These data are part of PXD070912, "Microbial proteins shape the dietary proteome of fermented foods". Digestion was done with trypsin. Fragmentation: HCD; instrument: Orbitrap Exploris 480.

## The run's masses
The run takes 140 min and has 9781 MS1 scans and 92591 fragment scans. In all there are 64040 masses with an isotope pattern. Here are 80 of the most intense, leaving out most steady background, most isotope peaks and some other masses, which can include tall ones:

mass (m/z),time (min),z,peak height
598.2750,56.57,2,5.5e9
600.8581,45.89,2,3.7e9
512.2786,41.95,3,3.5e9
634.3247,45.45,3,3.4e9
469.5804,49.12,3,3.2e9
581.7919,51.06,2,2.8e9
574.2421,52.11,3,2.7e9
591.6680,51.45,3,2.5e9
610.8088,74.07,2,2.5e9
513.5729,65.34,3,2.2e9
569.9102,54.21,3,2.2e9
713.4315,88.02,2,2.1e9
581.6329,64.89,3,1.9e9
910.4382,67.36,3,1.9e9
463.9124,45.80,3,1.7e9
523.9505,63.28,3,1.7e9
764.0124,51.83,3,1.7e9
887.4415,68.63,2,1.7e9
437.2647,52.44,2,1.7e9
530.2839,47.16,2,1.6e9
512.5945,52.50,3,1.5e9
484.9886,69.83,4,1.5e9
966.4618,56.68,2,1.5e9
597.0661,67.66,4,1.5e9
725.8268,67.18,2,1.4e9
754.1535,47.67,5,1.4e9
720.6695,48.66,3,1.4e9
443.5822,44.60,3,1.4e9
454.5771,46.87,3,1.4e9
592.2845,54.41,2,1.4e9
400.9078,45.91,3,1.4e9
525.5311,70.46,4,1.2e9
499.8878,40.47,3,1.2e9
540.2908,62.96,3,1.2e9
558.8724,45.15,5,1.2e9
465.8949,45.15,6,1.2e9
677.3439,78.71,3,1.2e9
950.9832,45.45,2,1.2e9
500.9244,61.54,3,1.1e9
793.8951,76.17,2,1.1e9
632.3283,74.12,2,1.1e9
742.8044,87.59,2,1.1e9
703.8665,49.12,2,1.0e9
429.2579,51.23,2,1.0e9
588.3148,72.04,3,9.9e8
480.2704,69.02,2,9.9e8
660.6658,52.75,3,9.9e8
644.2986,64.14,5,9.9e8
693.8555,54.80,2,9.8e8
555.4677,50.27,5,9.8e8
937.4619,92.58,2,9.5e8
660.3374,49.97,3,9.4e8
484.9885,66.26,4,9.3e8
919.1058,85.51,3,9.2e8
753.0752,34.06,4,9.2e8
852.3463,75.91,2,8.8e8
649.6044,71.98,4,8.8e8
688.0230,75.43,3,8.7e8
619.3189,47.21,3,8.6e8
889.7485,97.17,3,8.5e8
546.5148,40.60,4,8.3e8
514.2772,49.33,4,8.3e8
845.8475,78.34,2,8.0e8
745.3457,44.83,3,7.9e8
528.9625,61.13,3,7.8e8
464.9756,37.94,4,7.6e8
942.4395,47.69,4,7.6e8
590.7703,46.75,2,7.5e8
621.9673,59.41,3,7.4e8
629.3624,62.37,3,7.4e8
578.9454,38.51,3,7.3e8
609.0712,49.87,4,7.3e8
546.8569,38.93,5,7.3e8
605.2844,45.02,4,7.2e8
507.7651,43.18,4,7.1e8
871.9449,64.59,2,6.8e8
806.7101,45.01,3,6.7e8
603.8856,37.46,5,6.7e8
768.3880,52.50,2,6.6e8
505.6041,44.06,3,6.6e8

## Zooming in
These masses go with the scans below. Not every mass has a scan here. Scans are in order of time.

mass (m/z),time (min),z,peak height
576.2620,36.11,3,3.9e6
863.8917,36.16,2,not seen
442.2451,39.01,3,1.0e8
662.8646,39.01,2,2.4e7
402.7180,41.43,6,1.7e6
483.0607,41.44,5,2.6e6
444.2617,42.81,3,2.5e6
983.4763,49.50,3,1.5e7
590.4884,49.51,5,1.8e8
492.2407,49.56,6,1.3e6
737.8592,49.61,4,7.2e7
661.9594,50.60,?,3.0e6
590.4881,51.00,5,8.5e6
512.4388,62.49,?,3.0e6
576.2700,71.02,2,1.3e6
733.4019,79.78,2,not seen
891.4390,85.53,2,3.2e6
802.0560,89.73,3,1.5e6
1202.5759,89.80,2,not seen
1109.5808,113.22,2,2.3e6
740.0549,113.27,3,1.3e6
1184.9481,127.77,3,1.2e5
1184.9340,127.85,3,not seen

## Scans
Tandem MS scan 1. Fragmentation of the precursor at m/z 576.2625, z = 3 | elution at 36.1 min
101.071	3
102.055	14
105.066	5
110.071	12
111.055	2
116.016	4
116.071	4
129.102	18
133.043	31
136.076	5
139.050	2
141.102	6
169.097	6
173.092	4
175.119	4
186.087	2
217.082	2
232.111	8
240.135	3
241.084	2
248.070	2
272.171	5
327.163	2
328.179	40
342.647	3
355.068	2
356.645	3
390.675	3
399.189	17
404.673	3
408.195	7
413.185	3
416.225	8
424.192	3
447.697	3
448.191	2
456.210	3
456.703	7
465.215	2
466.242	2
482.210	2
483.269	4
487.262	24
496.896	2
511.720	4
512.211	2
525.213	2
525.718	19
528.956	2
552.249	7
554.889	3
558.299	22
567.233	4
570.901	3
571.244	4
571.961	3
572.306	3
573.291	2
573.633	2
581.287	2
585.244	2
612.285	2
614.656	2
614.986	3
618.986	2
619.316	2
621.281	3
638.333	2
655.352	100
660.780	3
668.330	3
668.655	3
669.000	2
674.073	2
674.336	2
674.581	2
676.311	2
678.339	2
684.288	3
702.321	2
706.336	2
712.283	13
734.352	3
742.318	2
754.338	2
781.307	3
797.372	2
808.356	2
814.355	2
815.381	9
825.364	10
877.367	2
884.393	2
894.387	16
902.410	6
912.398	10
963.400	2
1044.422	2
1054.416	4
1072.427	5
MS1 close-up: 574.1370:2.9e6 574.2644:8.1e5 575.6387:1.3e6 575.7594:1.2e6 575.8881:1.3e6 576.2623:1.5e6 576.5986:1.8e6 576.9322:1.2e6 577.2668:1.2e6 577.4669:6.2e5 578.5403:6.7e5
Best match: ANTHQC[+57.0215]LSC[+57.0215]PAASRPG (prob. 0.99)
Fragment assignments:
  101.071 imm. Q
  110.071 imm. H
  133.043 imm. C(cam)
  141.102 int PA-CO
  169.097 int PA
  173.092 y(2)
  186.087 b(2)
  240.135 int PAA
  248.070 int SC[+57.0215]
  328.179 y(7)++
  356.645 b(6)++
  399.189 y(8)-H2O++
  404.673 b(7)-NH3++
  408.195 y(8)++
  413.185 b(7)++
  416.225 y(4)
  424.192 b(4)
  447.697 b(8)-H2O++
  448.191 b(8)-NH3++
  456.703 b(8)++
  483.269 int PAASR
  487.262 y(5)
  552.249 b(5)
  558.299 y(6)
  585.244 b(10)++
  655.352 y(7)
  684.288 a(6)
  712.283 b(6)
  797.372 y(8)-H2O
  815.381 y(8)
  825.364 b(7)
  894.387 b(8)-H2O
  902.410 y(9)
  912.398 b(8)
  1054.416 b(9)-H2O
  1072.427 b(9)

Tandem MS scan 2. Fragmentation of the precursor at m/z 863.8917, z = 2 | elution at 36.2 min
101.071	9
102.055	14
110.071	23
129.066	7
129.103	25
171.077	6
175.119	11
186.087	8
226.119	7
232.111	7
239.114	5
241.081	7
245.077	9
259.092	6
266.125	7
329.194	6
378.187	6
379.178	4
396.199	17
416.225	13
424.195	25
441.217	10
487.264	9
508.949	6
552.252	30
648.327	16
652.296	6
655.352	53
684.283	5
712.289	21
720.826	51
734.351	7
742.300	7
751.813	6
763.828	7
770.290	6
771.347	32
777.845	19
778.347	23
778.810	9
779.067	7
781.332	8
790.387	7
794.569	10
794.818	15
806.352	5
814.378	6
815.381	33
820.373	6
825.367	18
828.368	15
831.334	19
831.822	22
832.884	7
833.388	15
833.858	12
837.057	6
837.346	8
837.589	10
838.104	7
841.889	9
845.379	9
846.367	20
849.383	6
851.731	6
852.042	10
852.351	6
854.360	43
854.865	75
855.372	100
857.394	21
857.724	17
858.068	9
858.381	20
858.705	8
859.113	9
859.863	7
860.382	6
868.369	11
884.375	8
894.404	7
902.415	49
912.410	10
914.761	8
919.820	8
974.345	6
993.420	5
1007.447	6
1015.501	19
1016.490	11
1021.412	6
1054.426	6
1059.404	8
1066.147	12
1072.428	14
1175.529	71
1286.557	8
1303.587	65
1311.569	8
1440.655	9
Same neutral mass as scan 1, at another charge and at about the same time. Shared peaks include that scan's b(7), b(8), b(9), y(4), y(5), y(7), y(8) and y(9).
Best match: ANTHQC[+57.0215]LSC[+57.0215]PAASRPG (prob. 0.99)
Fragment assignments:
  101.071 imm. Q
  110.071 imm. H
  186.087 b(2)
  239.114 int TH
  266.125 int HQ
  329.194 y(3)
  396.199 a(4)
  416.225 y(4)
  424.195 b(4)
  487.264 y(5)
  552.252 b(5)
  652.296 y(12)++
  655.352 y(7)
  712.289 b(6)
  720.826 y(13)++
  771.347 y(14)++
  777.845 b(14)++
  778.347 b(14)++ isotope
  815.381 y(8)
  825.367 b(7)
  828.368 y(15)++
  855.372 precursor-NH3++
  894.404 b(8)-H2O
  902.415 y(9)
  912.410 b(8)
  1015.501 y(10)
  1054.426 b(9)-H2O
  1072.428 b(9)
  1175.529 y(11)
  1286.557 y(12)-NH3
  1303.587 y(12)
  1311.569 b(12)
  1440.655 y(13)

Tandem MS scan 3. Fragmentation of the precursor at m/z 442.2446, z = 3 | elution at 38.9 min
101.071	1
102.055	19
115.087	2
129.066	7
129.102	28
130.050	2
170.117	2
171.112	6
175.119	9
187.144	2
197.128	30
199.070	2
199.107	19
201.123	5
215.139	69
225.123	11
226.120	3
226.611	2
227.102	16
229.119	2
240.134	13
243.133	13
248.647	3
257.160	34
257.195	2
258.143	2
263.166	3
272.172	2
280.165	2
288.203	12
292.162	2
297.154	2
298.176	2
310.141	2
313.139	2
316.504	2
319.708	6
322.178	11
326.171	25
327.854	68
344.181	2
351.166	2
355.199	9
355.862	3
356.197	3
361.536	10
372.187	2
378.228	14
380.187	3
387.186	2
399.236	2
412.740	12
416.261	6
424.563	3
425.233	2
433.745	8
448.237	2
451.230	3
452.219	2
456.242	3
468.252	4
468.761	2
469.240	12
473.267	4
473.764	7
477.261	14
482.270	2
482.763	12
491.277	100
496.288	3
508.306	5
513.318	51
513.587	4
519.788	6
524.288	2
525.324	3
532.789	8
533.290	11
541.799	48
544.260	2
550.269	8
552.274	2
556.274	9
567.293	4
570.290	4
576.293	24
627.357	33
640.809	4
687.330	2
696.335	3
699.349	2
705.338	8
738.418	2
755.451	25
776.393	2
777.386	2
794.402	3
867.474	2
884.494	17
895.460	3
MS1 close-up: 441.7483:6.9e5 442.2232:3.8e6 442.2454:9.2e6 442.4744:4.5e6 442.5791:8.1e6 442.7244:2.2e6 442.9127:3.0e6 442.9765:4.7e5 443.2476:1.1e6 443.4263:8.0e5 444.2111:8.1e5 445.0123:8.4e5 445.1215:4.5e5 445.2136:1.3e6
Best match: EITPEKNPQLR (prob. 0.99)
Fragment assignments:
  101.071 imm. Q
  102.055 a(1)
  171.112 int TP-CO
  175.119 y(1)
  199.107 int TP
  215.139 a(2)
  225.123 b(2)-H2O
  226.120 int PQ
  227.102 int PE
  240.134 int EK-H2O
  243.133 b(2)
  248.647 y(4)-NH3++
  257.160 y(4)++
  258.143 int EK
  288.203 y(2)
  326.171 b(3)-H2O
  327.854 y(8)+++
  344.181 b(3)
  355.199 int PEK
  361.536 y(9)+++
  372.187 int EKN
  378.228 y(6)++
  399.236 y(3)-NH3
  416.261 y(3)
  433.745 y(7)-H2O++
  456.242 int TPEK
  469.240 int PEKN
  482.270 y(8)-H2O++
  482.763 y(8)-NH3++
  491.277 y(8)++
  496.288 y(4)-NH3
  513.318 y(4)
  533.290 y(9)-NH3++
  541.799 y(9)++
  567.293 b(10)-NH3++
  627.357 y(5)
  738.418 y(6)-NH3
  755.451 y(6)
  794.402 b(7)-H2O
  867.474 y(7)-NH3
  884.494 y(7)

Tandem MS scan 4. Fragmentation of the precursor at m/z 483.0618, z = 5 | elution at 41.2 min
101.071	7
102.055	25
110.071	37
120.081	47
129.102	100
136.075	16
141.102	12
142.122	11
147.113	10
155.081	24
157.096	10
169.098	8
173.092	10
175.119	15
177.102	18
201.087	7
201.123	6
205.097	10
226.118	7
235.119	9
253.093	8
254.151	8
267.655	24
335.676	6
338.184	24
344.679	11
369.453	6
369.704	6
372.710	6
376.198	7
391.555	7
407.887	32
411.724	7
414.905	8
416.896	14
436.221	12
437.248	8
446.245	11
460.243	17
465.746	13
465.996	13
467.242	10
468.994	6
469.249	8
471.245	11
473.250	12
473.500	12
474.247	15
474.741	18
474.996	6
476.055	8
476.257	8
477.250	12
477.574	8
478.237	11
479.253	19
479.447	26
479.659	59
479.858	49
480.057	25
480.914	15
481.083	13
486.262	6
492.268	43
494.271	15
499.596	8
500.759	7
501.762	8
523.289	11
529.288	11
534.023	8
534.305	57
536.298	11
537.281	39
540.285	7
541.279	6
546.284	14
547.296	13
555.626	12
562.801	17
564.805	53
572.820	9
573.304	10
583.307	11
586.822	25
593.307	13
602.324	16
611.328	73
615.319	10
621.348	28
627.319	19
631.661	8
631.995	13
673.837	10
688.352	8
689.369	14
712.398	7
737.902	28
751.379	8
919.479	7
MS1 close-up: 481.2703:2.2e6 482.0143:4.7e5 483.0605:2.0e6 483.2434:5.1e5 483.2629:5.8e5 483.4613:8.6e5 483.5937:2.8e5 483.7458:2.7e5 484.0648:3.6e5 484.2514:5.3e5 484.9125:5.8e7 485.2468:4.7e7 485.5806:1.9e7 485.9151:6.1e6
Best match: EAVKHFGPAPGVPHSHTKPYVR (prob. 0.90)
Fragment assignments:
  102.055 a(1)
  110.071 imm. H
  120.081 imm. F
  129.102 int GV-CO
  136.075 imm. Y
  141.102 int PA-CO
  155.081 int GP
  157.096 int GV
  169.098 int PA
  173.092 a(2)
  175.119 y(1)
  177.102 int FG-CO
  201.087 b(2)
  205.097 int FG
  226.118 int GPA
  235.119 int PH
  254.151 int PGV
  267.655 y(4)++
  376.198 b(7)-H2O++
  407.887 y(10)+++
  437.248 y(3)
  460.243 b(9)-H2O++
  469.249 b(9)++
  479.659 precursor-NH3^5
  479.858 precursor-NH3^5 isotope
  480.057 precursor-NH3^5 2nd isotope
  492.268 y(13)+++
  494.271 y(8)++
  534.305 y(4)
  537.281 b(11)-H2O++
  546.284 b(11)++
  547.296 b(5)-H2O
  562.801 y(9)++
  602.324 y(10)-H2O++
  611.328 y(10)++
  688.352 int PHSHTK
  689.369 y(12)++
  737.902 y(13)++
  919.479 b(9)-H2O

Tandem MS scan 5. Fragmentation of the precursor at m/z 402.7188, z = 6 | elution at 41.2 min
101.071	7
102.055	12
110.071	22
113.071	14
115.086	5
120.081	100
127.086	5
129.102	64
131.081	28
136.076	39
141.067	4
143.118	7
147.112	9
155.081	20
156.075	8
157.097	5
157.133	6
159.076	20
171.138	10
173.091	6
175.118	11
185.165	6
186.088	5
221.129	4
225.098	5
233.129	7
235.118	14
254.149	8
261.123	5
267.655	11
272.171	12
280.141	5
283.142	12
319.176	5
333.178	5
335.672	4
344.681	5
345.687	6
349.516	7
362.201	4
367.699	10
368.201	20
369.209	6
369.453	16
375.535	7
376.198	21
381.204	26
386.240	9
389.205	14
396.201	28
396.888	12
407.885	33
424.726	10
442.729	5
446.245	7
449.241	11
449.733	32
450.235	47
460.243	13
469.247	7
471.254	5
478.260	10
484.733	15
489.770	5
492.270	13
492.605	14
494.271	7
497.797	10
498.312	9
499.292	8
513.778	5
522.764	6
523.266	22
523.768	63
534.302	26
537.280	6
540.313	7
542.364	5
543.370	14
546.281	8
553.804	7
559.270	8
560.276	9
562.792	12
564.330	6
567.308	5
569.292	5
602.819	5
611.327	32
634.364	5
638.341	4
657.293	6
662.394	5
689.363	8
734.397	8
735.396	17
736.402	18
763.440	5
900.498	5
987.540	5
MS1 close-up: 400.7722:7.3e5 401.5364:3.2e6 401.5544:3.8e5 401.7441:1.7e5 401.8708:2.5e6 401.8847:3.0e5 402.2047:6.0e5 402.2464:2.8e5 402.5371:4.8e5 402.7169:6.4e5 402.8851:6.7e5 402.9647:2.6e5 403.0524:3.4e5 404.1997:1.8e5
Same neutral mass as scan 4, at another charge and at about the same time. Recurring here: scan 4's y(4), y(4)++, y(8)++, y(9)++, y(10)++, y(10)+++, y(12)++ and y(13)+++.
Best match: EAVKHFGPAPGVPHSHTKPYVR (prob. 0.99)
Fragment assignments:
  102.055 a(1)
  110.071 imm. H
  120.081 imm. F
  136.076 imm. Y
  173.091 a(2)
  175.118 y(1)
  254.149 int PGV
  267.655 y(4)++
  375.535 y(9)+++
  376.198 b(7)-H2O++
  407.885 y(10)+++
  424.726 b(8)-H2O++
  460.243 b(9)-H2O++
  469.247 b(9)++
  492.270 y(13)+++
  492.605 y(13)+++ isotope
  494.271 y(8)++
  534.302 y(4)
  537.280 b(11)-H2O++
  546.281 b(11)++
  553.804 y(9)-H2O++
  562.792 y(9)++
  567.308 y(16)+++
  602.819 y(10)-NH3++
  611.327 y(10)++
  662.394 y(5)
  689.363 y(12)++
  763.440 y(6)
  900.498 y(7)
  987.540 y(8)

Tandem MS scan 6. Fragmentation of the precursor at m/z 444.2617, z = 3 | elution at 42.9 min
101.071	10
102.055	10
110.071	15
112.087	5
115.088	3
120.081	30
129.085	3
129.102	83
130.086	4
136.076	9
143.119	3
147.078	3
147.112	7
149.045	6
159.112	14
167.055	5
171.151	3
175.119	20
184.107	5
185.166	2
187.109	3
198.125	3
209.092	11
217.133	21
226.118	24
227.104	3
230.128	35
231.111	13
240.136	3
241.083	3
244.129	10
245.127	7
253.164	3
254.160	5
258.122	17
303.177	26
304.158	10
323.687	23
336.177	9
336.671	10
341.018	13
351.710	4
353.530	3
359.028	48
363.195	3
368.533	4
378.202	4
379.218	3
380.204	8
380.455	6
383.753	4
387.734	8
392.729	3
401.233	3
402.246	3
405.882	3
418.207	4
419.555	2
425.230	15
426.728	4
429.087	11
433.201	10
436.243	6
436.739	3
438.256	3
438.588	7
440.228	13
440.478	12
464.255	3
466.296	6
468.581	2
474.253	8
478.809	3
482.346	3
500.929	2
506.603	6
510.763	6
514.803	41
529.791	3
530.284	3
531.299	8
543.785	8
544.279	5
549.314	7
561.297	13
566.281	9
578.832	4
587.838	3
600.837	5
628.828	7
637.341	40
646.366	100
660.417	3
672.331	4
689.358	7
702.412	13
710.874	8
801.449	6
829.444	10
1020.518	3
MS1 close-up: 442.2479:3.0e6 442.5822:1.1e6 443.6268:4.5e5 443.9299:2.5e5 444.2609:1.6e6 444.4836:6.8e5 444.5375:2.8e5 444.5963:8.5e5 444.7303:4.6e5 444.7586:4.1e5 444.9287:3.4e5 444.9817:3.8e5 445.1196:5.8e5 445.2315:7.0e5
Best match: IRVLQRFN[+0.9840]QR (prob. 0.60)
Fragment assignments:
  101.071 imm. Q
  112.087 imm. R-NH3
  120.081 imm. F
  175.119 y(1)
  253.164 b(2)-NH3
  303.177 y(2)
  383.753 b(6)++
  418.207 y(3)
  438.256 precursor-H2O+++
  438.588 precursor-NH3+++
  482.346 b(4)
  514.803 b(8)++
  531.299 y(8)++
  578.832 b(9)++
  600.837 y(9)-NH3++

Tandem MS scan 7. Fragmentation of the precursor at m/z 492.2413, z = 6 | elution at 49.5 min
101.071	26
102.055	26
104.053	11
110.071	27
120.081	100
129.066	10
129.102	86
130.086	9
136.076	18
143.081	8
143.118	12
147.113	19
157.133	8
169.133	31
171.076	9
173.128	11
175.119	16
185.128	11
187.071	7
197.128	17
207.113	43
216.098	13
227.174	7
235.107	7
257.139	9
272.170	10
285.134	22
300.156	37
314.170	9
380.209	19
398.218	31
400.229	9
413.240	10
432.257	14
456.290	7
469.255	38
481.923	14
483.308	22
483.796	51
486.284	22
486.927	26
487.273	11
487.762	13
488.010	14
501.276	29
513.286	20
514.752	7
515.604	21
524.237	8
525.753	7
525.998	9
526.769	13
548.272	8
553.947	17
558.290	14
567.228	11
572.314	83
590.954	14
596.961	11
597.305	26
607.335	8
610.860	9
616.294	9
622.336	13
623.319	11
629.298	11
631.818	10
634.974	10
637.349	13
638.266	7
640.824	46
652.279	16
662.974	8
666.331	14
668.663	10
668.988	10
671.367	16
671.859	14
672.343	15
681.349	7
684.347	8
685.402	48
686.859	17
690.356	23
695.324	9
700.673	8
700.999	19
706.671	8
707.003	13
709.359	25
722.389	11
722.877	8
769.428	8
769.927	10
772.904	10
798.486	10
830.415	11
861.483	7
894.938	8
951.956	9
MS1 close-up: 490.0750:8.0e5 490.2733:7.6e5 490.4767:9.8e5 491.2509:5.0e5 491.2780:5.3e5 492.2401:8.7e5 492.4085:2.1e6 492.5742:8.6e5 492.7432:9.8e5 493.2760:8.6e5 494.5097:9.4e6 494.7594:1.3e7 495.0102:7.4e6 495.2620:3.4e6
Best match: HFLAQSFNTNEDTAEKLRSPDDERK (prob. 0.99)
Fragment assignments:
  101.071 imm. Q
  102.055 imm. E
  110.071 imm. H
  120.081 imm. F
  129.102 y(1)-H2O
  130.086 y(1)-NH3
  147.113 y(1)
  257.139 a(2)
  285.134 b(2)
  380.209 b(3)-H2O
  398.218 b(3)
  432.257 y(3)
  469.255 b(4)
  481.923 y(12)+++
  514.752 b(9)-H2O++
  515.604 y(13)+++
  553.947 y(14)+++
  558.290 y(9)++
  596.961 y(15)+++
  597.305 b(5)
  622.336 y(10)++
  634.974 y(16)+++
  666.331 b(6)-H2O
  668.663 y(17)+++
  684.347 b(6)
  686.859 y(11)++
  706.671 y(18)+++
  707.003 y(18)+++ isotope
  722.389 y(12)++
  772.904 y(13)++
  830.415 y(14)++
  894.938 y(15)++
  951.956 y(16)++

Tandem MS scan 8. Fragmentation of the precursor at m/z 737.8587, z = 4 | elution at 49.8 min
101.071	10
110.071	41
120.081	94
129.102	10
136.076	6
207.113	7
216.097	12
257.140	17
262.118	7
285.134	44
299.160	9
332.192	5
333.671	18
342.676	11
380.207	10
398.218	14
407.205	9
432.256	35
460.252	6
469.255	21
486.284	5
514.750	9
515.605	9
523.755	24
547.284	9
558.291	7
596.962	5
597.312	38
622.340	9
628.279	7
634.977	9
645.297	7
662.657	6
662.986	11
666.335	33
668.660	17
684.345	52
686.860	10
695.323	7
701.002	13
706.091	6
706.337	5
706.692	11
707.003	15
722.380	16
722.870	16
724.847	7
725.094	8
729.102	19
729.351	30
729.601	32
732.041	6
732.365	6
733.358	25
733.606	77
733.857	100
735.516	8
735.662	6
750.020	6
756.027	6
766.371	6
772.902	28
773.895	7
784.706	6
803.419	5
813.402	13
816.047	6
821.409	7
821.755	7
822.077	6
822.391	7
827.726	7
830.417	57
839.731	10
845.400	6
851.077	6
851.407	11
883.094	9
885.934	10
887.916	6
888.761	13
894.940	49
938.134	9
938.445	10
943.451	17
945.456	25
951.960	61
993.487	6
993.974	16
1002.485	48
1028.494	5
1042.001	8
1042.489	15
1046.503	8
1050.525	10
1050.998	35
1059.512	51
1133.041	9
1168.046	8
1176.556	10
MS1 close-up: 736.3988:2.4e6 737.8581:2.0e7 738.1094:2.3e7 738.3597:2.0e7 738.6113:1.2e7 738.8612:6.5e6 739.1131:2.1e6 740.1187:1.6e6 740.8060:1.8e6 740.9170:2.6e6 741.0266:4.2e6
Same neutral mass as scan 7, at another charge and at about the same time. Shared peaks include that scan's y(13)++, y(13)+++, y(14)++, y(15)++, y(15)+++, y(16)++, y(16)+++ and y(17)+++.
Best match: HFLAQSFNTNEDTAEKLRSPDDERK (prob. 0.99)
Fragment assignments:
  101.071 imm. Q
  110.071 imm. H
  120.081 imm. F
  129.102 y(1)-H2O
  216.097 int QS
  257.140 a(2)
  262.118 int FN
  285.134 b(2)
  299.160 b(5)++
  333.671 b(6)-H2O++
  342.676 b(6)++
  380.207 b(3)-H2O
  398.218 b(3)
  407.205 b(7)-H2O++
  432.256 y(3)
  460.252 int FLAQ
  469.255 b(4)
  514.750 b(9)-H2O++
  515.605 y(13)+++
  523.755 b(9)++
  547.284 y(4)
  558.291 y(9)++
  596.962 y(15)+++
  597.312 b(5)
  622.340 y(10)++
  634.977 y(16)+++
  645.297 b(11)++
  666.335 b(6)-H2O
  668.660 y(17)+++
  684.345 b(6)
  686.860 y(11)++
  722.380 y(12)++
  733.358 precursor-H2O++++
  733.606 precursor-NH3++++
  733.857 precursor-NH3++++ isotope
  772.902 y(13)++
  784.706 y(20)+++
  813.402 b(7)-H2O
  821.409 y(14)-H2O++
  830.417 y(14)++
  839.731 b(22)+++
  851.077 y(22)+++
  851.407 y(22)+++ isotope
  885.934 y(15)-H2O++
  888.761 y(23)+++
  894.940 y(15)++
  943.451 y(16)-NH3++
  945.456 b(8)
  951.960 y(16)++
  993.487 y(17)-H2O++
  993.974 y(17)-NH3++
  1028.494 b(9)-H2O
  1046.503 b(9)
  1050.998 y(18)-NH3++
  1059.512 y(18)++
  1133.041 y(19)++
  1168.046 y(20)-NH3++
  1176.556 y(20)++

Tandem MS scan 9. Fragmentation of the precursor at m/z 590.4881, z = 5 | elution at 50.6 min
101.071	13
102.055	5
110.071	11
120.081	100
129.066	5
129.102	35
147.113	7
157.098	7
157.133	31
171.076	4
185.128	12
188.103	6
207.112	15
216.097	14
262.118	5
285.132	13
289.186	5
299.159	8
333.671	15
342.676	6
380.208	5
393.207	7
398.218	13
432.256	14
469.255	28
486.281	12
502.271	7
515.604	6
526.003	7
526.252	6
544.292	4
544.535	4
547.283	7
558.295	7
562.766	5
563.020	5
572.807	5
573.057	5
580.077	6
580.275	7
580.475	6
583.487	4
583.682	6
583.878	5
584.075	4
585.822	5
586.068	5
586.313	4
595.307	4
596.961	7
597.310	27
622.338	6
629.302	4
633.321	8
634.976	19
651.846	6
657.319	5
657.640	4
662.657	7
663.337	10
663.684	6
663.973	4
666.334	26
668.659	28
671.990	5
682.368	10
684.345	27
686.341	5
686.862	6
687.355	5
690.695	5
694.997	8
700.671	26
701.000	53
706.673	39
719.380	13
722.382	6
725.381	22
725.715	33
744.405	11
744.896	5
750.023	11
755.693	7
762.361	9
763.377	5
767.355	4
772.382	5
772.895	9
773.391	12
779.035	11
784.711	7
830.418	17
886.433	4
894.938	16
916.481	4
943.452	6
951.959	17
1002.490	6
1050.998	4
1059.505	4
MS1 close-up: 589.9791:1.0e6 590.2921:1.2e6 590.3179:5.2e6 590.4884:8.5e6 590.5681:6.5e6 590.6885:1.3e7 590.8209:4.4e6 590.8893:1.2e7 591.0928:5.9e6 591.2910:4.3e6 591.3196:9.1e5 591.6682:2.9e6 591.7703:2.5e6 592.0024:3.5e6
The same neutral mass as scan 7, at another charge. The peaks in common include that scan's y(13)+++, y(14)++, y(15)++, y(15)+++, y(16)++, y(16)+++, y(17)+++ and y(18)+++.
Best match: HFLAQSFNTNEDTAEKLRSPDDERK (prob. 0.99)
Fragment assignments:
  101.071 imm. Q
  102.055 imm. E
  110.071 imm. H
  120.081 imm. F
  129.102 y(1)-H2O
  147.113 y(1)
  188.103 int QS-CO
  216.097 int QS
  262.118 int FN
  285.132 b(2)
  299.159 b(5)++
  333.671 b(6)-H2O++
  342.676 b(6)++
  380.208 b(3)-H2O
  398.218 b(3)
  432.256 y(3)
  469.255 b(4)
  515.604 y(13)+++
  547.283 y(4)
  558.295 y(9)++
  596.961 y(15)+++
  597.310 b(5)
  622.338 y(10)++
  634.976 y(16)+++
  666.334 b(6)-H2O
  668.659 y(17)+++
  684.345 b(6)
  686.862 y(11)++
  706.673 y(18)+++
  722.382 y(12)++
  755.693 y(19)+++
  772.895 y(13)++
  773.391 y(13)++ isotope
  784.711 y(20)+++
  830.418 y(14)++
  886.433 y(15)-NH3++
  894.938 y(15)++
  943.452 y(16)-NH3++
  951.959 y(16)++
  1002.490 y(8)
  1050.998 y(18)-NH3++
  1059.505 y(18)++
Probably co-isolated: AIEGKDSAVGKLGELKESAADAAK (4+), giving b(2) 185.128, y(3) 289.186, y(7) 633.321, y(8) 762.361, b(8) 772.382

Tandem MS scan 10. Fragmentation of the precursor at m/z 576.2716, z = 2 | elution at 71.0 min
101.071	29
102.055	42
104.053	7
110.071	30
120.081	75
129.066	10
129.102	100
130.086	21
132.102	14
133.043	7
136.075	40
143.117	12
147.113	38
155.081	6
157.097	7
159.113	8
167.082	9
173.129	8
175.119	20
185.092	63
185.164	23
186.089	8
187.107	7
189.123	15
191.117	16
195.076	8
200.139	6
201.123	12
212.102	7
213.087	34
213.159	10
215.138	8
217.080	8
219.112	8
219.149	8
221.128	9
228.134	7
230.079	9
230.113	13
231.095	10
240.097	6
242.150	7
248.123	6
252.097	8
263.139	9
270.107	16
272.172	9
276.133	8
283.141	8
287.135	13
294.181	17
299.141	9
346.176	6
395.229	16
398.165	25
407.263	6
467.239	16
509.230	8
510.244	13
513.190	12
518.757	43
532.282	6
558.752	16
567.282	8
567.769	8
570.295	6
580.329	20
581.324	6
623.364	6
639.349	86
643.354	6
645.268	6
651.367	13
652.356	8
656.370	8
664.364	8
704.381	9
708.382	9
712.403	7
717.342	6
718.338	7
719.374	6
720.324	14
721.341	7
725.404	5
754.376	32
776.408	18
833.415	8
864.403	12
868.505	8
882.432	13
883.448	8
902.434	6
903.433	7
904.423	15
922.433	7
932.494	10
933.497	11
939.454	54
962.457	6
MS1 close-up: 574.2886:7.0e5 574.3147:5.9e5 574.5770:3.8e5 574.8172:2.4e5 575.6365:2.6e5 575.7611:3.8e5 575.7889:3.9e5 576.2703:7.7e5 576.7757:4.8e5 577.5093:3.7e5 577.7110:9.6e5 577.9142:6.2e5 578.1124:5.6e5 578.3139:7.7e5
Best match: DPGQDPFTFK (prob. 0.99)
Fragment assignments:
  101.071 imm. Q
  120.081 imm. F
  129.102 y(1)-H2O
  130.086 y(1)-NH3
  147.113 y(1)
  185.092 a(2)
  195.076 b(2)-H2O
  213.087 b(2)
  252.097 b(3)-H2O
  270.107 b(3)
  283.141 int PGQ
  294.181 y(2)
  346.176 int PFT
  395.229 y(3)
  398.165 b(4)
  510.244 y(9)-NH3++
  513.190 b(5)
  518.757 y(9)++
  639.349 y(5)
  754.376 y(6)
  882.432 y(7)
  922.433 y(8)-NH3
  939.454 y(8)

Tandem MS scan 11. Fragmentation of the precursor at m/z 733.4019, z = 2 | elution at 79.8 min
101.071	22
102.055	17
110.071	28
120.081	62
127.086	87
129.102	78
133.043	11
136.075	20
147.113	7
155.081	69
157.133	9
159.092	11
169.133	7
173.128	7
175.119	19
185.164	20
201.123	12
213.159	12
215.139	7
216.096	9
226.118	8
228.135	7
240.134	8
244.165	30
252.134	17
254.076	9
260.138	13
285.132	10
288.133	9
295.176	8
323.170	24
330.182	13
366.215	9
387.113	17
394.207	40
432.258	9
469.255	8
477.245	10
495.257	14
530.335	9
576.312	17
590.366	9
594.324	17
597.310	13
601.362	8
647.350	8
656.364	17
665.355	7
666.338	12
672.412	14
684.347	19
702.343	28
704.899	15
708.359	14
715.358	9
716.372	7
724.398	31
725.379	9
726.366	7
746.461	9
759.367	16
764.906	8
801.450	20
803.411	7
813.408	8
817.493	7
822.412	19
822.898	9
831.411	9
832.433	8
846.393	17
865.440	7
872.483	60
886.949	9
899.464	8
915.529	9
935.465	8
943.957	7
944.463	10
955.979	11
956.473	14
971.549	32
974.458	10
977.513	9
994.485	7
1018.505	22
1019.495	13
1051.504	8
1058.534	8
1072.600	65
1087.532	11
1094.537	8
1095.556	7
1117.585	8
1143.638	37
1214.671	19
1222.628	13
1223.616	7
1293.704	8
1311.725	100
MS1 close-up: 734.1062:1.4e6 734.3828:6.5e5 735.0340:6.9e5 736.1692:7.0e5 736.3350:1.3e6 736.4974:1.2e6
Best match: GPPAATVAEAAGTKPK (prob. 0.99)
Fragment assignments:
  102.055 imm. E
  127.086 a(2)
  129.102 y(1)-H2O
  147.113 y(1)
  155.081 b(2)
  173.128 int TV-CO
  201.123 int TV
  240.134 int PAA
  244.165 y(2)
  252.134 b(3)
  295.176 a(4)
  323.170 b(4)
  366.215 a(5)
  394.207 b(5)
  477.245 b(6)-H2O
  495.257 b(6)
  530.335 y(5)
  576.312 b(7)-H2O
  594.324 b(7)
  601.362 y(6)
  647.350 b(8)-H2O
  656.364 y(14)++
  665.355 b(8)
  672.412 y(7)
  704.899 y(15)++
  724.398 precursor-H2O++
  801.450 y(8)
  865.440 b(10)
  872.483 y(9)
  971.549 y(10)
  1072.600 y(11)
  1094.537 b(13)
  1143.638 y(12)
  1214.671 y(13)
  1222.628 b(14)
  1293.704 y(14)-H2O
  1311.725 y(14)

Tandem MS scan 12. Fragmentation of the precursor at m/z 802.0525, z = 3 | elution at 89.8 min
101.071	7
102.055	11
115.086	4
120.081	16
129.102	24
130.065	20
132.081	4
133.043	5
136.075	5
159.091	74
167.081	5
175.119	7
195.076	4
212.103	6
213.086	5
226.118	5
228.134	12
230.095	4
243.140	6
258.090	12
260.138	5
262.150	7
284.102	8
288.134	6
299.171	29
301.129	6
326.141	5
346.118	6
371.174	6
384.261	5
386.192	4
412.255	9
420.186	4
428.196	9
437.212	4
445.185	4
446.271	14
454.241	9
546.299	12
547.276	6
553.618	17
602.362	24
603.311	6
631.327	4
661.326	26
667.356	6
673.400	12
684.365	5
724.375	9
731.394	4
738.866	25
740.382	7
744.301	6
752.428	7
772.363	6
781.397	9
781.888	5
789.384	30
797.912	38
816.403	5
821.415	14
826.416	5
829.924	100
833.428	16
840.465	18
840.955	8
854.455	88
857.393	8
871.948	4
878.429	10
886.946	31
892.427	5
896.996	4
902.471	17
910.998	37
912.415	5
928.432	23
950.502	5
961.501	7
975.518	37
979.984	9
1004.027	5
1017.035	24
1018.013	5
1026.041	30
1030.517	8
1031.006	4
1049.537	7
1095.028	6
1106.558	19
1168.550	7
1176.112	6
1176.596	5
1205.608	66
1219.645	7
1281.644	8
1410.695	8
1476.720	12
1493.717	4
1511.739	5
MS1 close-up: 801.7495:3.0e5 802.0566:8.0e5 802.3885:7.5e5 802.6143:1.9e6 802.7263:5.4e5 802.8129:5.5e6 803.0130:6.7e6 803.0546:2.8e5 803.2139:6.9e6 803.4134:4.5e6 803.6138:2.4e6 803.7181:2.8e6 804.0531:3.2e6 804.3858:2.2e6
Best match: C[+57.0215]GQVQGNLAPC[+57.0215]LGFLQN[+0.9840]GGAVSR (prob. 0.95)
Fragment assignments:
  101.071 imm. Q
  120.081 imm. F
  133.043 a(1)
  175.119 y(1)
  262.150 y(2)
  346.118 b(3)
  386.192 y(8)-H2O++
  445.185 b(4)
  546.299 y(6)
  661.326 y(7)
  738.866 y(14)++
  744.301 b(7)
  772.363 y(8)-NH3
  789.384 y(8)
  857.393 b(8)
  902.471 y(9)
  928.432 b(9)
  1049.537 y(10)
  1106.558 y(11)
  1219.645 y(12)
  1476.720 y(14)

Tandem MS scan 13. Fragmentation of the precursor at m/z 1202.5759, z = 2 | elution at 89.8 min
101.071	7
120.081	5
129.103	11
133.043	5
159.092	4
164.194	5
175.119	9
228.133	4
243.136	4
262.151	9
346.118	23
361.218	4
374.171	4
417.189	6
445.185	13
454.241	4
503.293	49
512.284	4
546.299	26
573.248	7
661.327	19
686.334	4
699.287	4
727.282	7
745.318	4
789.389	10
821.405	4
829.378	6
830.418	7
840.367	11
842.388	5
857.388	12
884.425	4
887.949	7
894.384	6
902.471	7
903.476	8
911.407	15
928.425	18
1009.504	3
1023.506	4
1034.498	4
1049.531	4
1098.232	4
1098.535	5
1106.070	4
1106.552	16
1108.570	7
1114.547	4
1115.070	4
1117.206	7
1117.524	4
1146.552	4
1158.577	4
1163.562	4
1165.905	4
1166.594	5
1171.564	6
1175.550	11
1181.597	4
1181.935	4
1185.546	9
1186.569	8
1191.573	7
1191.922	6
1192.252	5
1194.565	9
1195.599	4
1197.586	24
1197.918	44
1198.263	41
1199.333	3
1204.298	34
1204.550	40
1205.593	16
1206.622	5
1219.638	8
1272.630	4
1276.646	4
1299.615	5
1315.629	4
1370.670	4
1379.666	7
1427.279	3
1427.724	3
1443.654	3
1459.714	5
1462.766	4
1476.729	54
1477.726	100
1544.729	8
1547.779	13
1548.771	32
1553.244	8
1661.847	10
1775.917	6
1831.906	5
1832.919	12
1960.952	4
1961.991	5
Same neutral mass as scan 12, at another charge and at about the same time. Shared peaks include that scan's y(6), y(7), y(8), y(9), y(10), y(11), y(12) and y(14).
Best match: C[+57.0215]GQVQGNLAPC[+57.0215]LGFLQN[+0.9840]GGAVSR (prob. 0.99)
Fragment assignments:
  101.071 imm. Q
  120.081 imm. F
  133.043 a(1)
  175.119 y(1)
  228.133 int GAV
  262.151 y(2)
  346.118 b(3)
  361.218 y(3)
  417.189 a(4)
  445.185 b(4)
  546.299 y(6)
  573.248 b(5)
  661.327 y(7)
  727.282 b(7)-NH3
  789.389 y(8)
  840.367 b(8)-NH3
  857.388 b(8)
  887.949 y(17)++
  902.471 y(9)
  903.476 y(9) isotope
  911.407 b(9)-NH3
  928.425 b(9)
  1049.531 y(10)
  1106.552 y(11)
  1219.638 y(12)
  1379.666 y(13)
  1459.714 y(14)-NH3
  1476.729 y(14)
  1547.779 y(15)
  1831.906 y(18)
  1832.919 y(18) isotope

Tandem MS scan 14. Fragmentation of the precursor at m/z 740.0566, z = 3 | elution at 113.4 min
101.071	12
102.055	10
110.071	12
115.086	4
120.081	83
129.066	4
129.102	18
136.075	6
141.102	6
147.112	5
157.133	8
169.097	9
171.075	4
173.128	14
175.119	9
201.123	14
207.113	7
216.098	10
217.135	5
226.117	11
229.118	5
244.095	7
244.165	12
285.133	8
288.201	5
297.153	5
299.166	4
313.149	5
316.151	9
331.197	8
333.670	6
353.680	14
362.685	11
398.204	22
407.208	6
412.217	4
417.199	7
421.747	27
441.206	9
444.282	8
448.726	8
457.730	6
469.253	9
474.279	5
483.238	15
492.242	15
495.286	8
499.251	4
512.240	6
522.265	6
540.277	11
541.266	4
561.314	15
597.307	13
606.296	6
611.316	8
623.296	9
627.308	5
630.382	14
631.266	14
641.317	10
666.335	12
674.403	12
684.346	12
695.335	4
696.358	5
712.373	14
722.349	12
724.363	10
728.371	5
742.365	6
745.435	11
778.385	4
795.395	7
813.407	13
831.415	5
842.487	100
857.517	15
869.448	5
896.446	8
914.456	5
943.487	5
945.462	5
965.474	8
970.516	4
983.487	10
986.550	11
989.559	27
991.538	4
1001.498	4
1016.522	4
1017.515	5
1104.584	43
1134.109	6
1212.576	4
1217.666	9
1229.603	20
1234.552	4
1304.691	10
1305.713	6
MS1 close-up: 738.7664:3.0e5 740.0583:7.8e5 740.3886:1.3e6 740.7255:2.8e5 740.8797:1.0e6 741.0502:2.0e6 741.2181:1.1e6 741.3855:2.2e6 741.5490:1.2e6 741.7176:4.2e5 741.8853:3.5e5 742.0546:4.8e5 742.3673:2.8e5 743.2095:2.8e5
Best match: PQAGSVTTATSLDFPALSWLR (prob. 0.99)
Fragment assignments:
  101.071 imm. Q
  120.081 imm. F
  129.066 int AG
  141.102 int PA-CO
  169.097 int PA
  173.128 int VT-CO
  175.119 y(1)
  201.123 int VT
  216.098 int AGS
  226.117 b(2)
  229.118 int LD
  288.201 y(2)
  297.153 b(3)
  316.151 int SLD
  417.199 int TSLD
  421.747 y(7)++
  441.206 b(5)
  474.279 y(3)
  495.286 y(8)++
  522.265 b(6)-H2O
  540.277 b(6)
  561.314 y(4)
  641.317 b(7)
  674.403 y(5)
  724.363 b(8)-H2O
  742.365 b(8)
  745.435 y(6)
  795.395 b(9)-H2O
  813.407 b(9)
  831.415 y(15)-NH3++
  842.487 y(7)
  896.446 b(10)-H2O
  914.456 b(10)
  983.487 b(11)-H2O
  989.559 y(8)
  1001.498 b(11)
  1104.584 y(9)
  1212.576 b(13)-NH3
  1217.666 y(10)
  1229.603 b(13)
  1304.691 y(11)

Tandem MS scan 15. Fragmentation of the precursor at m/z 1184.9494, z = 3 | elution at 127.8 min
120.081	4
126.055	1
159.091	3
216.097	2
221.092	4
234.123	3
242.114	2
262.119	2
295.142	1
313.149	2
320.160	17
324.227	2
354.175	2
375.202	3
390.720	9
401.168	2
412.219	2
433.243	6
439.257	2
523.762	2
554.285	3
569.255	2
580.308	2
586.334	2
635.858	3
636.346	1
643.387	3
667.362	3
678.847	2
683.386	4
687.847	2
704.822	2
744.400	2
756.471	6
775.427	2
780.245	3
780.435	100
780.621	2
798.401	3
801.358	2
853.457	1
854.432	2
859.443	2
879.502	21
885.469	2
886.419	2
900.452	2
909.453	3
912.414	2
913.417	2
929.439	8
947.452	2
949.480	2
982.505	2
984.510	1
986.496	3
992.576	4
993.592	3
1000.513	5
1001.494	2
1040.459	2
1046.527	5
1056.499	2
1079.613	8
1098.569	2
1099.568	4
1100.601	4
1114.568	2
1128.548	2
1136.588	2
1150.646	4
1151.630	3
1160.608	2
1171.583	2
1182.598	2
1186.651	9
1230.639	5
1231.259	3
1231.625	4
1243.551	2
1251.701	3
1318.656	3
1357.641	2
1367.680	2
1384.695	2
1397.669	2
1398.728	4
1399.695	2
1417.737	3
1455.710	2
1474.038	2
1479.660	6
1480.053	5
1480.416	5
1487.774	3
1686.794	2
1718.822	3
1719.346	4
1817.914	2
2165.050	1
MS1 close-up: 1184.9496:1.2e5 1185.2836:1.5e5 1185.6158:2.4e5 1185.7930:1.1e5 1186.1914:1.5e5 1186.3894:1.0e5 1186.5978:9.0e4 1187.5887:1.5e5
Best match: GYVLPIIDDIMSVDWVADDLATASLVPPPGSAVR (prob. 0.90)
Fragment assignments:
  159.091 imm. W
  216.097 int GSA
  221.092 b(2)
  242.114 int PGS
  313.149 int PGSA
  320.160 b(3)
  324.227 int LPI
  390.720 y(8)++
  401.168 int VADD
  412.219 int PGSAV
  433.243 b(4)
  439.257 int PIID
  554.285 int PIIDD
  586.334 y(6)
  643.387 b(6)
  667.362 int PIIDDI
  683.386 y(7)
  756.471 b(7)
  780.435 y(8)
  879.502 y(9)
  992.576 y(10)
  1079.613 y(11)
  1150.646 y(12)
  1230.639 b(11)
  1251.701 y(13)
  1398.728 b(13)-H2O
  1455.710 y(28)++

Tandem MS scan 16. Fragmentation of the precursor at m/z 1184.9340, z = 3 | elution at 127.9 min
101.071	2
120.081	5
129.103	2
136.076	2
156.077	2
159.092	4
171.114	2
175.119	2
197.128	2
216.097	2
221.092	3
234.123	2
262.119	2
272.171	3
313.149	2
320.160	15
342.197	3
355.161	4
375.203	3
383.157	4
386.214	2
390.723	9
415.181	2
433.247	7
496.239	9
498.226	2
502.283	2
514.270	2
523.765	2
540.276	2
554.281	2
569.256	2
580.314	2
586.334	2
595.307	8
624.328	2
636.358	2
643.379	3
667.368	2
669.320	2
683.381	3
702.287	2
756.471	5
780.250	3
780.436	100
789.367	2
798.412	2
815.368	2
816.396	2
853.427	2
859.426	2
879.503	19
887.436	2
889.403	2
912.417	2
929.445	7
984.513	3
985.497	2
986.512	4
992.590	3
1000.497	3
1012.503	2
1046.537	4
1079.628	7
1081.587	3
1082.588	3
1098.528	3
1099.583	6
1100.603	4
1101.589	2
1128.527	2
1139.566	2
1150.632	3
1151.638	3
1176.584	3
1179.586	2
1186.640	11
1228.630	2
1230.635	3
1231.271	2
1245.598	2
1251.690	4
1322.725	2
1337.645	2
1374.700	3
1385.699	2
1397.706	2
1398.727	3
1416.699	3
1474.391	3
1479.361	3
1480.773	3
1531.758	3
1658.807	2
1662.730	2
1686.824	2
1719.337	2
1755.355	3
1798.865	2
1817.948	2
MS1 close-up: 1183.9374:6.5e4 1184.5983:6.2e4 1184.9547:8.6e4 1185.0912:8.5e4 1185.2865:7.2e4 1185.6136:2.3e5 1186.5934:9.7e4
Same precursor as scan 15 and at about the same time. The peaks in common include that scan's y(6), y(7), y(8), y(8)++, y(9), y(10), y(11) and y(13).
Best match: GYVLPIIDDIMSVDWVADDLATASLVPPPGSAVR (prob. 0.90)
Fragment assignments:
  136.076 imm. Y
  159.092 imm. W
  171.114 int VA
  175.119 y(1)
  197.128 int VP
  216.097 int GSA
  221.092 b(2)
  313.149 int PGSA
  320.160 b(3)
  342.197 y(7)++
  390.723 y(8)++
  415.181 int ADDL
  433.247 b(4)
  554.281 int PIIDD
  586.334 y(6)
  643.379 b(6)
  667.368 int PIIDDI
  683.381 y(7)
  756.471 b(7)
  780.436 y(8)
  879.503 y(9)
  986.512 b(9)
  992.590 y(10)
  1079.628 y(11)
  1081.587 b(10)-H2O
  1082.588 b(10)-H2O isotope
  1099.583 b(10)
  1230.635 b(11)
  1251.690 y(13)
  1322.725 y(14)
  1398.727 b(13)-H2O
  1531.758 b(14)
  1817.948 y(19)-H2O

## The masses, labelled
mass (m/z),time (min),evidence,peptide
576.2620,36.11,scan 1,ANTHQC[+57.0215]LSC[+57.0215]PAASRPG
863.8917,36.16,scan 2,ANTHQC[+57.0215]LSC[+57.0215]PAASRPG
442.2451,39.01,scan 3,EITPEKNPQLR
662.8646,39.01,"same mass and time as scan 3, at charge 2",EITPEKNPQLR
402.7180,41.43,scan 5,EAVKHFGPAPGVPHSHTKPYVR
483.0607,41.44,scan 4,EAVKHFGPAPGVPHSHTKPYVR
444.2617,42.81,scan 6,IRVLQRFN[+0.9840]QR (uncertain)
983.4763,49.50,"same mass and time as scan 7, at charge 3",HFLAQSFNTNEDTAEKLRSPDDERK
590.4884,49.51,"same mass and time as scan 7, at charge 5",HFLAQSFNTNEDTAEKLRSPDDERK
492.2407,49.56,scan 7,HFLAQSFNTNEDTAEKLRSPDDERK
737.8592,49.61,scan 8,HFLAQSFNTNEDTAEKLRSPDDERK
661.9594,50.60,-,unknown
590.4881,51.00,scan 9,HFLAQSFNTNEDTAEKLRSPDDERK
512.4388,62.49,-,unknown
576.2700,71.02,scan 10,DPGQDPFTFK
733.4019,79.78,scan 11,GPPAATVAEAAGTKPK
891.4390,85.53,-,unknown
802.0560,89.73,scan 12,C[+57.0215]GQVQGNLAPC[+57.0215]LGFLQN[+0.9840]GGAVSR
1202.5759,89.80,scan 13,C[+57.0215]GQVQGNLAPC[+57.0215]LGFLQN[+0.9840]GGAVSR
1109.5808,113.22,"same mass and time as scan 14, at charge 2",PQAGSVTTATSLDFPALSWLR
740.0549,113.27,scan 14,PQAGSVTTATSLDFPALSWLR
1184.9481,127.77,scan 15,GYVLPIIDDIMSVDWVADDLATASLVPPPGSAVR
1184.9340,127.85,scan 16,GYVLPIIDDIMSVDWVADDLATASLVPPPGSAVR